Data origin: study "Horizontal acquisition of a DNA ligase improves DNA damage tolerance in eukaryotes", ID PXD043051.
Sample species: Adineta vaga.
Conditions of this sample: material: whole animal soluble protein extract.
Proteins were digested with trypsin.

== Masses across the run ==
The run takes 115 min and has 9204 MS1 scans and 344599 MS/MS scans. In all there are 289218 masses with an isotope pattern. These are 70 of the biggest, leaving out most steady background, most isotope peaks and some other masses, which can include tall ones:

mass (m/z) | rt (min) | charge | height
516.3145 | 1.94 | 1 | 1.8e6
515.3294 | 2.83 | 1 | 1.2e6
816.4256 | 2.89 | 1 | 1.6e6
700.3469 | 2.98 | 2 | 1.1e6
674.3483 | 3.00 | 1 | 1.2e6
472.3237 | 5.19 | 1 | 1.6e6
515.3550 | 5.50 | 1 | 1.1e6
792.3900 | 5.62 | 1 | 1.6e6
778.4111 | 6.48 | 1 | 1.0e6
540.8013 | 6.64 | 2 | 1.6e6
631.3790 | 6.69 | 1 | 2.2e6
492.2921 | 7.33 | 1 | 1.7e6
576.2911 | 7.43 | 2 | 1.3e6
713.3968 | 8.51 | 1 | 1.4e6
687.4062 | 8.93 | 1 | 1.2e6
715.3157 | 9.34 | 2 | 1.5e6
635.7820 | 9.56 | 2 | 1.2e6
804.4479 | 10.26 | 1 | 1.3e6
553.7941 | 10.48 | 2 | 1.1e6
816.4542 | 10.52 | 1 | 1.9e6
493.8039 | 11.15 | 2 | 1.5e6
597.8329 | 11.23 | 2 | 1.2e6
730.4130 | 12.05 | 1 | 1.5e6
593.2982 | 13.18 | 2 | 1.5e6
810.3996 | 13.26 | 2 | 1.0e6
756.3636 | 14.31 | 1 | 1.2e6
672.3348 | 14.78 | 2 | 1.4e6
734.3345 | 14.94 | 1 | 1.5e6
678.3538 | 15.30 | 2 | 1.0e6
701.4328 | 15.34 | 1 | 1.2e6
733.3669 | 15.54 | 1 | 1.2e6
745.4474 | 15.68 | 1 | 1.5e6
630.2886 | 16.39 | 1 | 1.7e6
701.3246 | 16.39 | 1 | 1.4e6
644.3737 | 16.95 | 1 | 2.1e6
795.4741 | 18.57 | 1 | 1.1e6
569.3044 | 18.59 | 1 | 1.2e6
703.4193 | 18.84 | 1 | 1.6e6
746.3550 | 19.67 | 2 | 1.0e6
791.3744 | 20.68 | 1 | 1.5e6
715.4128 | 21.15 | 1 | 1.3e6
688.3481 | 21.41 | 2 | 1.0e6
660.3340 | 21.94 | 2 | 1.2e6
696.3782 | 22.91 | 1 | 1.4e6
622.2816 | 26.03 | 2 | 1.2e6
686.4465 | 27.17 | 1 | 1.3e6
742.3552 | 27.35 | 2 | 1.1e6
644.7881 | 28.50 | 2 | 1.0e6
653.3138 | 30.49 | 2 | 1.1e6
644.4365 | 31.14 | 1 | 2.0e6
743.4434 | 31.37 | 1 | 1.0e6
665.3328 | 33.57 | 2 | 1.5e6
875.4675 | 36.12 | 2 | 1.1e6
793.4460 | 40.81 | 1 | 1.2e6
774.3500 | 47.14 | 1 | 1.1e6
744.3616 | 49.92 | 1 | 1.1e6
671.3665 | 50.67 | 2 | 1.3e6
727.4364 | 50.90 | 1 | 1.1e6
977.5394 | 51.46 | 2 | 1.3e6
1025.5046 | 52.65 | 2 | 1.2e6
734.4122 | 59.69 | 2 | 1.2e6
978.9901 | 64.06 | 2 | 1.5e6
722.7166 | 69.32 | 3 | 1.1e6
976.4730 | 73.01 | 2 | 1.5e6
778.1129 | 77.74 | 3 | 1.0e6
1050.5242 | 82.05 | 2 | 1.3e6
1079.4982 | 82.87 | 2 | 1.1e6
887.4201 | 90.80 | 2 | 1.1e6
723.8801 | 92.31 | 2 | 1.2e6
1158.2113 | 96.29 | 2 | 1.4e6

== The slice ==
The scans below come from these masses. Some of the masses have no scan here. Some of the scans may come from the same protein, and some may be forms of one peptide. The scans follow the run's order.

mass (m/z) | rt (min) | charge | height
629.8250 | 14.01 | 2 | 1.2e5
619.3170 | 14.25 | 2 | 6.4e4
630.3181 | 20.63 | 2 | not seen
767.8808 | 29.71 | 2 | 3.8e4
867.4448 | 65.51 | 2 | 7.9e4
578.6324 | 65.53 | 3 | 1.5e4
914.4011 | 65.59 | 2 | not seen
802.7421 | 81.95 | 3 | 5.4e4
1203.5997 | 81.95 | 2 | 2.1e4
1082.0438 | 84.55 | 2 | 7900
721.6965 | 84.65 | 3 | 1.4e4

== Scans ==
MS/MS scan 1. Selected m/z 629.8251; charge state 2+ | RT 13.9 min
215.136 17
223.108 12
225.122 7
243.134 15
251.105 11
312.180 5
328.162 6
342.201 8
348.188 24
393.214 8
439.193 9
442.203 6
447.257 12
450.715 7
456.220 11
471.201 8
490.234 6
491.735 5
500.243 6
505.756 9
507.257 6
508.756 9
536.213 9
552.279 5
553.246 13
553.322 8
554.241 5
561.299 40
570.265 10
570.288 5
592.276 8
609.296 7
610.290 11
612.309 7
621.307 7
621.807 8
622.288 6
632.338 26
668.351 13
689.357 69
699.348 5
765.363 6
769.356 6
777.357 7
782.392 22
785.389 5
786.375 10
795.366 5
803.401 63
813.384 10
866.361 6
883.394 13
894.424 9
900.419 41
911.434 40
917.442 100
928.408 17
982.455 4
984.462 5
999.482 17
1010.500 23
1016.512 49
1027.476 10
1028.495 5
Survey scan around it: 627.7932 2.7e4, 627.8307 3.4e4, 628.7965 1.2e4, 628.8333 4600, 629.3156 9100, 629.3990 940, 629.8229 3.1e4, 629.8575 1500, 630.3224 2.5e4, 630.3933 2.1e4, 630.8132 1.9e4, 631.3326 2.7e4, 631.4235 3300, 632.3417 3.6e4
Likeliest peptide: ELVNNGANVNSK
Match confidence: 99%
Not ruled out: -
Source protein: Myotrophin (EDS130_LOCUS2950, A0A815L4A5, Adineta ricciae)
Ions assigned: {"a2": 215.136, "b2-H2O": 225.122, "b2": 243.134, "VNN internal": 328.162, "b3": 342.201, "y3": 348.188, "y4": 447.257, "y9-NH3^2+": 450.715, "y10-NH3^2+": 500.243, "y10^2+": 508.756, "b5-H2O": 552.279, "y5": 561.299, "b5": 570.288, "b6-H2O": 609.296, "p-NH3^2+": 621.307, "p-NH3^2+ M+1": 621.807, "y6": 632.338, "y7": 689.357, "y8-H2O": 785.389, "y8-NH3": 786.375, "b8-NH3": 795.366, "y8": 803.401, "b9-NH3": 894.424, "y9-NH3": 900.419, "y9": 917.442, "y10-NH3": 999.482, "y10": 1016.512}

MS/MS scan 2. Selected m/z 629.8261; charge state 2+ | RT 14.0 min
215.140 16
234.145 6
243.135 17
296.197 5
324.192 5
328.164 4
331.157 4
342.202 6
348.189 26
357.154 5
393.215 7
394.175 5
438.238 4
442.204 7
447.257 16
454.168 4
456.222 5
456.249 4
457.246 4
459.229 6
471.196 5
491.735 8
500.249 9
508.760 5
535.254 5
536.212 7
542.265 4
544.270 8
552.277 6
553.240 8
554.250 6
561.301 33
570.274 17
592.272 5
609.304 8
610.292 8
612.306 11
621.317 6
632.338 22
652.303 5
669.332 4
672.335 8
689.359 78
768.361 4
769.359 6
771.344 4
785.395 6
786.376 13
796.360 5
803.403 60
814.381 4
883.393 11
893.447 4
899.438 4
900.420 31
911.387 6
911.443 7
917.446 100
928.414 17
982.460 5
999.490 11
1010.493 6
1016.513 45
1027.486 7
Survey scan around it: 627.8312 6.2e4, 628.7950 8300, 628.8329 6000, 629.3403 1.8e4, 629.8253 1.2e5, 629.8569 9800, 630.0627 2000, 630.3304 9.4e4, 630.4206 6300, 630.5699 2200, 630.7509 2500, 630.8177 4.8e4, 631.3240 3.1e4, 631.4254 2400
The same precursor as scan 1 and at about the same time. The peaks in common include that scan's y4, y5, y6, y7, y8, y9, y10 and y10^2+.
Likeliest peptide: ELVNNGANVNSK
Match confidence: 99%
Not ruled out: -
Source protein: Myotrophin (EDS130_LOCUS2950, A0A815L4A5, Adineta ricciae)
Ions assigned: {"a2": 215.140, "y2": 234.145, "b2": 243.135, "b3-H2O": 324.192, "VNN internal": 328.164, "b3": 342.202, "y3": 348.189, "NNGA internal": 357.154, "b4-H2O": 438.238, "y4": 447.257, "b4": 456.249, "y9^2+": 459.229, "y10-NH3^2+": 500.249, "y10^2+": 508.760, "y5-NH3": 544.270, "b5-H2O": 552.277, "y5": 561.301, "b6-H2O": 609.304, "b6-NH3": 610.292, "p-NH3^2+": 621.317, "y6": 632.338, "y7-NH3": 672.335, "y7": 689.359, "y8-H2O": 785.395, "y8-NH3": 786.376, "y8": 803.403, "b9-H2O": 893.447, "y9-H2O": 899.438, "y9-NH3": 900.420, "y9": 917.446, "y10-NH3": 999.490, "y10": 1016.513}

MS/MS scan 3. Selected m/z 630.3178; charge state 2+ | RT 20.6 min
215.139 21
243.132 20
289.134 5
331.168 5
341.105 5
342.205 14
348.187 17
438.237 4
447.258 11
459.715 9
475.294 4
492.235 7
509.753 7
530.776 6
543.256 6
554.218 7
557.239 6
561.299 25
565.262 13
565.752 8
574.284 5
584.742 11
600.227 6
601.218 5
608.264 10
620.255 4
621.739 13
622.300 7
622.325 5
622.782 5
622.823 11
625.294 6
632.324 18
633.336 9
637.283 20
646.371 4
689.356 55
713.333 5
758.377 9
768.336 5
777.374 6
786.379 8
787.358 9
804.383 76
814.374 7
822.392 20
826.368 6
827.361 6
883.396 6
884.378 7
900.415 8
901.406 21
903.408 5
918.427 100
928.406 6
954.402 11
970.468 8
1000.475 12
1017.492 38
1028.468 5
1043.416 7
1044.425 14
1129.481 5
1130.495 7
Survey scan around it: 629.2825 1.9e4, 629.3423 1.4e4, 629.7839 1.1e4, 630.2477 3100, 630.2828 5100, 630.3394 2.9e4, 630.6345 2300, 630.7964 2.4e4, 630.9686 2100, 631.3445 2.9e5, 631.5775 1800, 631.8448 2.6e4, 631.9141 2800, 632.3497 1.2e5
Compared with scan 2, this peptide measures about 0.98 Da heavier. The peaks in common include scan 2's b2, b3, y3, y4, y5 and y7. Shifted by that mass, divided by the ion's charge: scan 2's y8 to 804.383, y9 to 918.427, y9^2+ to 459.715, y10 to 1017.492.
Likeliest peptide: ELVNN[+0.9840]GANVNSK
Match confidence: 99%
Not ruled out: -
Source protein: Myotrophin (EDS130_LOCUS2950, A0A815L4A5, Adineta ricciae)
Ions assigned: {"a2": 215.139, "b2": 243.132, "b3": 342.205, "y3": 348.187, "b4-H2O": 438.237, "y4": 447.258, "y9^2+": 459.715, "y5": 561.299, "y7": 689.356, "y8-H2O": 786.379, "y8-NH3": 787.358, "y8": 804.383, "y9-H2O": 900.415, "y9-NH3": 901.406, "y9": 918.427, "y10-NH3": 1000.475, "y10": 1017.492}

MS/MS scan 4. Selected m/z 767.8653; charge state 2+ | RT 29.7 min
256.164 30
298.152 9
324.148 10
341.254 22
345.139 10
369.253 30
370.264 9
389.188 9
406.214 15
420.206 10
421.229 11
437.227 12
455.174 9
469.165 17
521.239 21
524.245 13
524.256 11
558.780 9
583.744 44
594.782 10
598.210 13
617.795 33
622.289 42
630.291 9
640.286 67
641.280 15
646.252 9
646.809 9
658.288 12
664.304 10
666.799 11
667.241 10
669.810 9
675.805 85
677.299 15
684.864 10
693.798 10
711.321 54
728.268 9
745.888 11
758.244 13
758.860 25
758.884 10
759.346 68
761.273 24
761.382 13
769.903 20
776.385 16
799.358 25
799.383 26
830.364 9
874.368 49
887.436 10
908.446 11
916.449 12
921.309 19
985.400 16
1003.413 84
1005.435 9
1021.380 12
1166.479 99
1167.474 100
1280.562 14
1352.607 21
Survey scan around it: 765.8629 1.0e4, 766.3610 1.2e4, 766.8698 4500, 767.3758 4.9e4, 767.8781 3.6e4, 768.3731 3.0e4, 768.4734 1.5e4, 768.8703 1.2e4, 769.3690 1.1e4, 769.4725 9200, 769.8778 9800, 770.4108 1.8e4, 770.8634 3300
Likeliest peptide: LAAIYEDHTDC[+57.0215]VK
Match confidence: 99%
Not ruled out: -
Source protein: Myotrophin (EDS130_LOCUS2950, A0A815L4A5, Adineta ricciae)
Ions assigned: {"b3": 256.164, "a4": 341.254, "b4": 369.253, "y3-NH3": 389.188, "y3": 406.214, "DHTD internal": 469.165, "y4": 521.239, "y9^2+": 583.744, "y5": 622.289, "y10^2+": 640.286, "y11-H2O^2+": 666.799, "y11^2+": 675.805, "y12^2+": 711.321, "p-H2O^2+": 758.860, "y6": 759.346, "b7": 776.385, "y7": 874.368, "y8-H2O": 985.400, "y8": 1003.413, "y9": 1166.479, "y9 M+1": 1167.474}

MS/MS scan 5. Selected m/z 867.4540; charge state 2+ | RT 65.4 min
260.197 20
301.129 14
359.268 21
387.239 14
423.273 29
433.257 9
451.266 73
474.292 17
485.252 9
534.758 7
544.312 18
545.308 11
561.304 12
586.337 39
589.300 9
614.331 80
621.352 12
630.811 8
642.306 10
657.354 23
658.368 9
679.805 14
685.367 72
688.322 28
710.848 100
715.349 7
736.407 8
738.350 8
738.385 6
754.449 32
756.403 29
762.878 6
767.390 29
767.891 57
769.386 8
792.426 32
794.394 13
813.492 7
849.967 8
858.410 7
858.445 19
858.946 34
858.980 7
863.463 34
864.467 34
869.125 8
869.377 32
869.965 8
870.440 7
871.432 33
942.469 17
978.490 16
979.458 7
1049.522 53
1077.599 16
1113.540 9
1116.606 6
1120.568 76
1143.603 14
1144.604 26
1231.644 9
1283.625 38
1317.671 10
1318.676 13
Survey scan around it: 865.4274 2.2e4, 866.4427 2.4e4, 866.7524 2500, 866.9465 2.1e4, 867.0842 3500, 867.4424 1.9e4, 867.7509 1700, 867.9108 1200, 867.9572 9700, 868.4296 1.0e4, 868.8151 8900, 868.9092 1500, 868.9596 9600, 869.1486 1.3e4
Likeliest peptide: SLLHYAADAGNFDVLK
Match confidence: 99%
Not ruled out: -
Source protein: Myotrophin (EDS130_LOCUS2950, A0A815L4A5, Adineta ricciae)
Ions assigned: {"y2": 260.197, "HY internal": 301.129, "y3": 359.268, "a4": 423.273, "b4-H2O": 433.257, "b4": 451.266, "y4": 474.292, "LHYA internal": 485.252, "a5": 586.337, "b5": 614.331, "b12^2+": 630.811, "b13-NH3^2+": 679.805, "b6": 685.367, "b13^2+": 688.322, "y13^2+": 710.848, "b7": 756.403, "y14^2+": 767.390, "y7": 792.426, "b15^2+": 794.394, "p-H2O^2+": 858.445, "p-H2O^2+ M+1": 858.946, "y8": 863.463, "y8 M+1": 864.467, "b8": 871.432, "b9": 942.469, "y9": 978.490, "y10": 1049.522, "b11": 1113.540, "y11": 1120.568, "y12": 1283.625}

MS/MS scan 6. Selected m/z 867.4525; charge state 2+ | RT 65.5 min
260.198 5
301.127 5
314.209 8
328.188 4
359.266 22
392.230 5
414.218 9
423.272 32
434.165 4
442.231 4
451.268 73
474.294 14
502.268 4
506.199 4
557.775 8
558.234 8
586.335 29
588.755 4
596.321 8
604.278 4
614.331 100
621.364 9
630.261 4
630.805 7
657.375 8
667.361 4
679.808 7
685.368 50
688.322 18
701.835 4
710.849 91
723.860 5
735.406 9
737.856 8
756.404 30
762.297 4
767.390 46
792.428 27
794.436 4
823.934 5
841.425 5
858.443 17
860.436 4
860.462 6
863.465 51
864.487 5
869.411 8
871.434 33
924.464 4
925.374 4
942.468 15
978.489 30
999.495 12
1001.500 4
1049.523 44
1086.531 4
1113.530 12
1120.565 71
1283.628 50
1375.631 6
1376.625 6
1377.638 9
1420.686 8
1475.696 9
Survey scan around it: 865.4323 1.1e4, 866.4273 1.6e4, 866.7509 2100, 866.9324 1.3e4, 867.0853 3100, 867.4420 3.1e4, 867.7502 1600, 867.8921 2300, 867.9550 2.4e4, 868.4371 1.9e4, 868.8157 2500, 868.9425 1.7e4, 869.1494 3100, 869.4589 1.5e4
Same precursor as scan 5 and at about the same time. Recurring here: that scan's y7, y8, y9, y10, y11, y12, y13^2+ and y14^2+.
Likeliest peptide: SLLHYAADAGNFDVLK
Match confidence: 99%
Not ruled out: -
Source protein: Myotrophin (EDS130_LOCUS2950, A0A815L4A5, Adineta ricciae)
Ions assigned: {"y2": 260.198, "b3": 314.209, "DVL internal": 328.188, "y3": 359.266, "LHY internal": 414.218, "a4": 423.272, "GNFD internal": 434.165, "b4": 451.268, "y4": 474.294, "a5": 586.335, "b5-H2O": 596.321, "b5": 614.331, "y5": 621.364, "b12^2+": 630.805, "a6": 657.375, "b6-H2O": 667.361, "b13-NH3^2+": 679.808, "b6": 685.368, "b13^2+": 688.322, "y13-H2O^2+": 701.835, "y13^2+": 710.849, "y6": 735.406, "b14^2+": 737.856, "b7": 756.404, "y14^2+": 767.390, "y7": 792.428, "y15^2+": 823.934, "p-H2O^2+": 858.443, "y8": 863.465, "b8": 871.434, "b9-H2O": 924.464, "b9": 942.468, "y9": 978.489, "b10": 999.495, "y10": 1049.523, "b11": 1113.530, "y11": 1120.565, "y12": 1283.628, "b13": 1375.631, "b13 M+1": 1376.625, "b13 M+2": 1377.638, "y13": 1420.686}

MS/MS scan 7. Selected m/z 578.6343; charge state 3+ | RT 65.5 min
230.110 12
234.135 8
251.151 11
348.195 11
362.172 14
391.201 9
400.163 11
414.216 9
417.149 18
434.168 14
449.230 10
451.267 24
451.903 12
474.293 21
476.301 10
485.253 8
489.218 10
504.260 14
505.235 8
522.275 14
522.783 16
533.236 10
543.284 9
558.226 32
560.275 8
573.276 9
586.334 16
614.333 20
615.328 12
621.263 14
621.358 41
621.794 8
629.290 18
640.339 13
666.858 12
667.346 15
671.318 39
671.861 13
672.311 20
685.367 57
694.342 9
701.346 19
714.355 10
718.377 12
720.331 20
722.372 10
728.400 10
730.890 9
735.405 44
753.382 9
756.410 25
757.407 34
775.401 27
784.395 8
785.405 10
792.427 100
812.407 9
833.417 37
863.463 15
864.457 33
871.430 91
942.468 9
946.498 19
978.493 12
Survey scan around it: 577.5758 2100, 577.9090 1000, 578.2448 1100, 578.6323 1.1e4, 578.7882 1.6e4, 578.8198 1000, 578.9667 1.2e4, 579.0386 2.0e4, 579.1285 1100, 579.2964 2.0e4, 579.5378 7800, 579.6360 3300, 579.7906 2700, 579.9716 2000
Same neutral mass as scan 6, at another charge and at about the same time. Recurring here: scan 6's b8, b9, y4, y5, y6, y7, y8 and y9.
Likeliest peptide: SLLHYAADAGNFDVLK
Match confidence: 99%
Not ruled out: -
Source protein: Myotrophin (EDS130_LOCUS2950, A0A815L4A5, Adineta ricciae)
Ions assigned: {"LH internal": 251.151, "FDV internal": 362.172, "LHY internal": 414.216, "GNFD internal": 434.168, "b4": 451.267, "y4": 474.293, "LHYA internal": 485.253, "a5": 586.334, "b5": 614.333, "y5": 621.358, "b12-H2O^2+": 621.794, "b6": 685.367, "y6-NH3": 718.377, "y6": 735.405, "b7": 756.410, "y7-NH3": 775.401, "y7": 792.427, "y8": 863.463, "b8": 871.430, "b9": 942.468, "y9": 978.493}

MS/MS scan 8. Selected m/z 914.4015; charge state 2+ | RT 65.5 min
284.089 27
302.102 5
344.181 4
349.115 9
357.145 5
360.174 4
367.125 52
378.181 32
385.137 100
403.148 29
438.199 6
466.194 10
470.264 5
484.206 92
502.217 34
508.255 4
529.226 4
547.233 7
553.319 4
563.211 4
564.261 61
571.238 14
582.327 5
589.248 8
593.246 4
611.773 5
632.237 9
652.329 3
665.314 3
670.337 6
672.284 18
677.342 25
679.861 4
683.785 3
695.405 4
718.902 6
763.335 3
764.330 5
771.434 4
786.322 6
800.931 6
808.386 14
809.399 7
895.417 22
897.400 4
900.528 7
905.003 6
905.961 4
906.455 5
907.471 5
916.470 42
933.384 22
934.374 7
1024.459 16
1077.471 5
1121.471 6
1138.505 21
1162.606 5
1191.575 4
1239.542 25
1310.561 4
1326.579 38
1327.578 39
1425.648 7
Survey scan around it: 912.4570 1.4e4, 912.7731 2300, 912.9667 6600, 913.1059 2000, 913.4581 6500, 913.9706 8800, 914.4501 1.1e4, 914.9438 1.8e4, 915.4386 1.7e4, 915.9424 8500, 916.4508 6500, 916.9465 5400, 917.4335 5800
Likeliest peptide: [+42.0106]-GDSTVSTNESMIWC[+57.0215]AK
Match confidence: 99%
Not ruled out: -
Source protein: Myotrophin (EDS130_LOCUS2950, A0A815L4A5, Adineta ricciae)
Ions assigned: {"b3-H2O": 284.089, "b3": 302.102, "y3": 378.181, "b4-H2O": 385.137, "b4": 403.148, "b5-H2O": 484.206, "b5": 502.217, "y4-NH3": 547.233, "y4": 564.261, "b6-H2O": 571.238, "b6": 589.248, "y10-NH3^2+": 611.773, "b7-H2O": 672.284, "y5": 677.342, "b8-H2O": 786.322, "y6": 808.386, "y7": 895.417, "b9": 933.384, "y8": 1024.459, "y9-NH3": 1121.471, "y9": 1138.505, "y10": 1239.542, "y11": 1326.579, "y11 M+1": 1327.578, "y12": 1425.648}

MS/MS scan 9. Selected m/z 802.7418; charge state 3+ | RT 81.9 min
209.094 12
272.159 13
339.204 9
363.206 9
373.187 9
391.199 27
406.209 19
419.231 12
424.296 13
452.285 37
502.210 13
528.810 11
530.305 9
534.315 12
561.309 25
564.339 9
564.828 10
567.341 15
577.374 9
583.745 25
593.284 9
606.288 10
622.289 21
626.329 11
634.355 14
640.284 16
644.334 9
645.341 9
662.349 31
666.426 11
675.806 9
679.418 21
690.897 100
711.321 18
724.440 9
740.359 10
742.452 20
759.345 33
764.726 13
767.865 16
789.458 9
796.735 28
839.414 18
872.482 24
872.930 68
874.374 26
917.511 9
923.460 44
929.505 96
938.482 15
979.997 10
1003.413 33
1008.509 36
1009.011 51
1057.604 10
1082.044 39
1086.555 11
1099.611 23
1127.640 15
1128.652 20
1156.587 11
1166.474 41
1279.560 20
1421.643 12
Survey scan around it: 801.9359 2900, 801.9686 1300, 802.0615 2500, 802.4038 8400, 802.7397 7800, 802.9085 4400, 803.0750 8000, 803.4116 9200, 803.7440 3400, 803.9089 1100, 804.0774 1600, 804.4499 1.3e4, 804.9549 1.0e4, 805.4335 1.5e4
Against scan 4, this peptide measures about 871.49 Da heavier. The peaks in common include scan 4's y6, y7, y8, y9, y9^2+, y10^2+, y11^2+ and y12^2+. Shifted by that mass: scan 4's b3 to 1127.640 (b11 here).
Likeliest peptide: DKFGLTPLLAAIYEDHTDC[+57.0215]VK
Match confidence: 99%
Not ruled out: -
Source protein: Myotrophin (EDS130_LOCUS2950, A0A815L4A5, Adineta ricciae)
Ions assigned: {"GLT internal": 272.159, "a3": 363.206, "b3-H2O": 373.187, "b3": 391.199, "y3": 406.209, "FGLT internal": 419.231, "y8^2+": 502.210, "b10^2+": 528.810, "b5": 561.309, "y9^2+": 583.745, "y5": 622.289, "a6": 634.355, "y10^2+": 640.284, "b6-H2O": 644.334, "b6": 662.349, "y11^2+": 675.806, "y12^2+": 711.321, "y6": 759.345, "y13^2+": 767.865, "p-H2O^3+": 796.735, "b8": 872.482, "y15^2+": 872.930, "y7": 874.374, "y16^2+": 923.460, "y17^2+": 979.997, "y8": 1003.413, "y18^2+": 1008.509, "y18^2+ M+1": 1009.011, "y19^2+": 1082.044, "b11": 1127.640, "b11 M+1": 1128.652, "y9": 1166.474, "y10": 1279.560, "y12": 1421.643}

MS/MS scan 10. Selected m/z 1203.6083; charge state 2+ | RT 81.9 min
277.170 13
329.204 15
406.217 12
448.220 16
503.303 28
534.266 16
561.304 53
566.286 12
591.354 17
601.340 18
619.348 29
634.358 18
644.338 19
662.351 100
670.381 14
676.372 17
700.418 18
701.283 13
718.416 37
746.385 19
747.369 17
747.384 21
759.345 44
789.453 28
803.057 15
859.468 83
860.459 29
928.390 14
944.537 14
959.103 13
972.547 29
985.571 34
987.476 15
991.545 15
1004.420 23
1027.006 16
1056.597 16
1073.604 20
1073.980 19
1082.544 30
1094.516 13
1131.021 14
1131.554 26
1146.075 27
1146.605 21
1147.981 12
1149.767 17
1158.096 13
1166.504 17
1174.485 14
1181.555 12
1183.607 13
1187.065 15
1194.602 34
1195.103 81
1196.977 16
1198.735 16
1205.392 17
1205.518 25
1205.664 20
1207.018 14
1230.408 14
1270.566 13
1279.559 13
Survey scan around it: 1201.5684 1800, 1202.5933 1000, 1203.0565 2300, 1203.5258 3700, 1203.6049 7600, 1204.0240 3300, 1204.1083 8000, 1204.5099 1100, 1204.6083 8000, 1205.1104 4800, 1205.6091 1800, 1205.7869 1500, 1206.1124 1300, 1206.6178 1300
Same neutral mass as scan 9, in a different charge state and at about the same time. The peaks in common include that scan's b5, b6, y3, y6 and y10.
Likeliest peptide: DKFGLTPLLAAIYEDHTDC[+57.0215]VK
Match confidence: 90%
Not ruled out: -
Source protein: Myotrophin (EDS130_LOCUS2950, A0A815L4A5, Adineta ricciae)
Ions assigned: {"y3": 406.217, "b4": 448.220, "b5": 561.304, "a6": 634.358, "b6-H2O": 644.338, "b6": 662.351, "y6": 759.345, "b9": 985.571, "b10": 1056.597, "y20^2+": 1146.075, "p-H2O^2+": 1194.602, "p-NH3^2+": 1195.103, "y10": 1279.559}

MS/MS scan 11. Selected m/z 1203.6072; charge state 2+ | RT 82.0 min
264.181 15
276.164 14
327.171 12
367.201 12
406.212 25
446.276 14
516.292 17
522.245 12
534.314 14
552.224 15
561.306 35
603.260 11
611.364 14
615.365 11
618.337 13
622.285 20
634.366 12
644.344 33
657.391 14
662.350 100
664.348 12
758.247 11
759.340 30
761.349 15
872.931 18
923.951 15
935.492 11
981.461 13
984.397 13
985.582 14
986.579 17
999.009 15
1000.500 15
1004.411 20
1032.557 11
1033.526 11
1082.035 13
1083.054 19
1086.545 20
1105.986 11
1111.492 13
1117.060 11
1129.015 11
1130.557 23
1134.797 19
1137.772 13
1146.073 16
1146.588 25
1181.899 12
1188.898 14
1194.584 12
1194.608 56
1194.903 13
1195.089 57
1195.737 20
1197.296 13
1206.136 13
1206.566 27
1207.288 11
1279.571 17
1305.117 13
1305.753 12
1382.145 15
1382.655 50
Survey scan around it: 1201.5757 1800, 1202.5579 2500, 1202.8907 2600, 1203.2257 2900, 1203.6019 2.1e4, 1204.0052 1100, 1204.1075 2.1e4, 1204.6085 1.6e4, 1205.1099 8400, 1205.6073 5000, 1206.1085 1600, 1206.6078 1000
Same precursor as scan 10 and at about the same time. Shared peaks include that scan's b5, b6, b9, y3, y6, y10 and y20^2+.
Likeliest peptide: DKFGLTPLLAAIYEDHTDC[+57.0215]VK
Match confidence: 99%
Not ruled out: -
Source protein: Myotrophin (EDS130_LOCUS2950, A0A815L4A5, Adineta ricciae)
Ions assigned: {"y3": 406.212, "KFGL internal": 446.276, "b5": 561.306, "y5": 622.285, "b6-H2O": 644.344, "b6": 662.350, "y6": 759.340, "y15^2+": 872.931, "b9": 985.582, "b9 M+1": 986.579, "y19^2+": 1082.035, "b20^2+": 1130.557, "y20^2+": 1146.073, "p-H2O^2+": 1194.608, "p-NH3^2+": 1195.089, "y10": 1279.571}

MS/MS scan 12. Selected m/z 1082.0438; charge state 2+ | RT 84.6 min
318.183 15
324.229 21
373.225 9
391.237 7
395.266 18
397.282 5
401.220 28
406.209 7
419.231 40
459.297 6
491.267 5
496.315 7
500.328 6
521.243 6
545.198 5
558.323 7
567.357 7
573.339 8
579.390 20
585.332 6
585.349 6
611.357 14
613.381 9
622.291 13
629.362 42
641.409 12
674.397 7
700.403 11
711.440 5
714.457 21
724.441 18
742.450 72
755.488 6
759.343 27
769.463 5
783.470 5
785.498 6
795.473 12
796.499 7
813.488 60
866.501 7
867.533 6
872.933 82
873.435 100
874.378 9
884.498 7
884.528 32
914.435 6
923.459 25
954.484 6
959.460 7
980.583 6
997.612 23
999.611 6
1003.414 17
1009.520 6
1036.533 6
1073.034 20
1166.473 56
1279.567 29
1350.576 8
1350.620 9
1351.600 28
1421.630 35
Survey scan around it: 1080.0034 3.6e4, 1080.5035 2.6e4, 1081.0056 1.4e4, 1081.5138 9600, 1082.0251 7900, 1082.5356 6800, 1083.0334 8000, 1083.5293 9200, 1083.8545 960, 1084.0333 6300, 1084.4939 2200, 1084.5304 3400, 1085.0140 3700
Relative to scan 11, this peptide measures about 243.13 Da lighter. Recurring here: scan 11's y3, y5, y6, y10 and y15^2+. Moved by the same mass: scan 11's b5 to 318.183 (b3 here), b6 to 419.231 (b4 here), b9 to 742.450 (b7 here).
Likeliest peptide: FGLTPLLAAIYEDHTDC[+57.0215]VK
Match confidence: 99%
Not ruled out: -
Source protein: Myotrophin (EDS130_LOCUS2950, A0A815L4A5, Adineta ricciae)
Ions assigned: {"b3": 318.183, "PLL internal": 324.229, "a4": 391.237, "PLLA internal": 395.266, "b4-H2O": 401.220, "y3": 406.209, "b4": 419.231, "y4": 521.243, "YEDH internal": 545.198, "PLLAAI internal": 579.390, "b6-H2O": 611.357, "y5": 622.291, "b6": 629.362, "a7": 714.457, "b7-H2O": 724.441, "b7": 742.450, "y6": 759.343, "a8": 785.498, "b8-H2O": 795.473, "b8": 813.488, "b9-H2O": 866.501, "y15^2+": 872.933, "y15^2+ M+1": 873.435, "y7": 874.378, "b9": 884.528, "y16^2+": 923.459, "b17^2+": 959.460, "b10": 997.612, "y8": 1003.414, "p-H2O^2+": 1073.034, "y9": 1166.473, "y10": 1279.567, "y11": 1350.620, "y12": 1421.630}

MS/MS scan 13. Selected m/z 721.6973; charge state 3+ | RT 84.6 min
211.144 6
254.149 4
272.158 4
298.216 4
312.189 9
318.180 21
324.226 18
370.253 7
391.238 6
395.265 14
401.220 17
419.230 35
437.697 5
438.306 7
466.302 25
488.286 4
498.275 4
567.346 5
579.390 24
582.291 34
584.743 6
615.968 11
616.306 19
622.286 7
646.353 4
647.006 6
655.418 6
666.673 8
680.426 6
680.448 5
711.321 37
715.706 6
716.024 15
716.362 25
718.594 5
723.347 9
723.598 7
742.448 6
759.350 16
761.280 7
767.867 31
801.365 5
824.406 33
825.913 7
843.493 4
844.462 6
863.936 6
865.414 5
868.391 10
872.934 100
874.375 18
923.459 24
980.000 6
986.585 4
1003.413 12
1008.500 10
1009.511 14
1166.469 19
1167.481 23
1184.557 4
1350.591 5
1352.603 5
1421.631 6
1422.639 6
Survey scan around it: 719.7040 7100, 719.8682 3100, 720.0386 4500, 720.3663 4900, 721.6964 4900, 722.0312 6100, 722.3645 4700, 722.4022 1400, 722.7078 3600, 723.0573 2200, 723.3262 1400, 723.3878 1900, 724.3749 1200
The same neutral mass as scan 12, at another charge and at about the same time. The peaks in common include scan 12's y6, y7, y8, y9, y11, y12, y15^2+ and y16^2+.
Likeliest peptide: FGLTPLLAAIYEDHTDC[+57.0215]VK
Match confidence: 99%
Not ruled out: -
Source protein: Myotrophin (EDS130_LOCUS2950, A0A815L4A5, Adineta ricciae)
Ions assigned: {"PL internal": 211.144, "LTP internal": 312.189, "b3": 318.180, "PLL internal": 324.226, "PLLA internal": 395.265, "b4-H2O": 401.220, "b4": 419.230, "y7^2+": 437.697, "PLLAA internal": 466.302, "b5-H2O": 498.275, "PLLAAI internal": 579.390, "y5": 622.286, "y12^2+": 711.321, "p-H2O^3+": 715.706, "p-NH3^3+": 716.024, "p-NH3^3+ M+1": 716.362, "b7": 742.448, "y6": 759.350, "y13^2+": 767.867, "y14^2+": 824.406, "y15-H2O^2+": 863.936, "y15^2+": 872.934, "y7": 874.375, "y16^2+": 923.459, "y17^2+": 980.000, "y8": 1003.413, "y18^2+": 1008.500, "y9": 1166.469, "y9 M+1": 1167.481, "y11": 1350.591, "y12": 1421.631, "y12 M+1": 1422.639}

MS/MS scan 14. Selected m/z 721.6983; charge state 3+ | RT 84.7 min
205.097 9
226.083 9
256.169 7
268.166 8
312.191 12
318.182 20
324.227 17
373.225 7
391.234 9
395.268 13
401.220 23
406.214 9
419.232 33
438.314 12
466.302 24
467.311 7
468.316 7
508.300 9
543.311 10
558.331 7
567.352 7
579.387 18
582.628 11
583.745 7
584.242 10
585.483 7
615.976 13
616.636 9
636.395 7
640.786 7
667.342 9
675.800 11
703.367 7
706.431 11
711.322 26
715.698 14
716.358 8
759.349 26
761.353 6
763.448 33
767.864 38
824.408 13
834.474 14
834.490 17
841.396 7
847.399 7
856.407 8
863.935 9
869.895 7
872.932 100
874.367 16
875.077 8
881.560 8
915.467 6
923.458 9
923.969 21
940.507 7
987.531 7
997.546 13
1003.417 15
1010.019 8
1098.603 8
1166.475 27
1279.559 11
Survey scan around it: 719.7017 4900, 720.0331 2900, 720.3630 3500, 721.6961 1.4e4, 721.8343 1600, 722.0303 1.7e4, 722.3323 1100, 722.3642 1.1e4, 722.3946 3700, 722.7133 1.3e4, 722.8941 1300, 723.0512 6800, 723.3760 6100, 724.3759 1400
Same neutral mass as scan 12, in a different charge state and at about the same time. The peaks in common include that scan's y3, y6, y7, y8, y9, y10, y15^2+ and y16^2+.
Likeliest peptide: FGLTPLLAAIYEDHTDC[+57.0215]VK
Match confidence: 99%
Not ruled out: -
Source protein: Myotrophin (EDS130_LOCUS2950, A0A815L4A5, Adineta ricciae)
Ions assigned: {"b2": 205.097, "LTP internal": 312.191, "b3": 318.182, "PLL internal": 324.227, "a4": 391.234, "PLLA internal": 395.268, "b4-H2O": 401.220, "y3": 406.214, "b4": 419.232, "PLLAA internal": 466.302, "PLLAAI internal": 579.387, "y9^2+": 583.745, "y9^2+ M+1": 584.242, "y16^3+": 615.976, "y11^2+": 675.800, "y12^2+": 711.322, "p-H2O^3+": 715.698, "y6": 759.349, "y13^2+": 767.864, "y14^2+": 824.408, "y15-H2O^2+": 863.935, "y15^2+": 872.932, "y7": 874.367, "y16^2+": 923.458, "y8": 1003.417, "y9": 1166.475, "y10": 1279.559}

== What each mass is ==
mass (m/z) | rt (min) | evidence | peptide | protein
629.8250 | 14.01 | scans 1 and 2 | ELVNNGANVNSK | Myotrophin (A0A815L4A5)
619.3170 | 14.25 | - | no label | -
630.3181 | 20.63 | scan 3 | ELVNN[+0.9840]GANVNSK | Myotrophin (A0A815L4A5)
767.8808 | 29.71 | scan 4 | LAAIYEDHTDC[+57.0215]VK | Myotrophin (A0A815L4A5)
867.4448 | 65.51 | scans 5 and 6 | SLLHYAADAGNFDVLK | Myotrophin (A0A815L4A5)
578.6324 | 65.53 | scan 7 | SLLHYAADAGNFDVLK | Myotrophin (A0A815L4A5)
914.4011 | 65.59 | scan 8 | [+42.0106]-GDSTVSTNESMIWC[+57.0215]AK | Myotrophin (A0A815L4A5)
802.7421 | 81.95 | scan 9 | DKFGLTPLLAAIYEDHTDC[+57.0215]VK | Myotrophin (A0A815L4A5)
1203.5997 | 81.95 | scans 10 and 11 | DKFGLTPLLAAIYEDHTDC[+57.0215]VK | Myotrophin (A0A815L4A5)
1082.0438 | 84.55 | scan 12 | FGLTPLLAAIYEDHTDC[+57.0215]VK | Myotrophin (A0A815L4A5)
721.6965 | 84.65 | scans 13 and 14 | FGLTPLLAAIYEDHTDC[+57.0215]VK | Myotrophin (A0A815L4A5)

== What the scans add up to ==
- Scans 1, 2, 3, 4, 5, 6, 7, 8, 9, 10, 11, 12, 13 and 14: 6 peptides of Myotrophin (EDS130_LOCUS2950, A0A815L4A5, Adineta ricciae). These scans cover residues 2-17 and 43-91 of its 124 residues.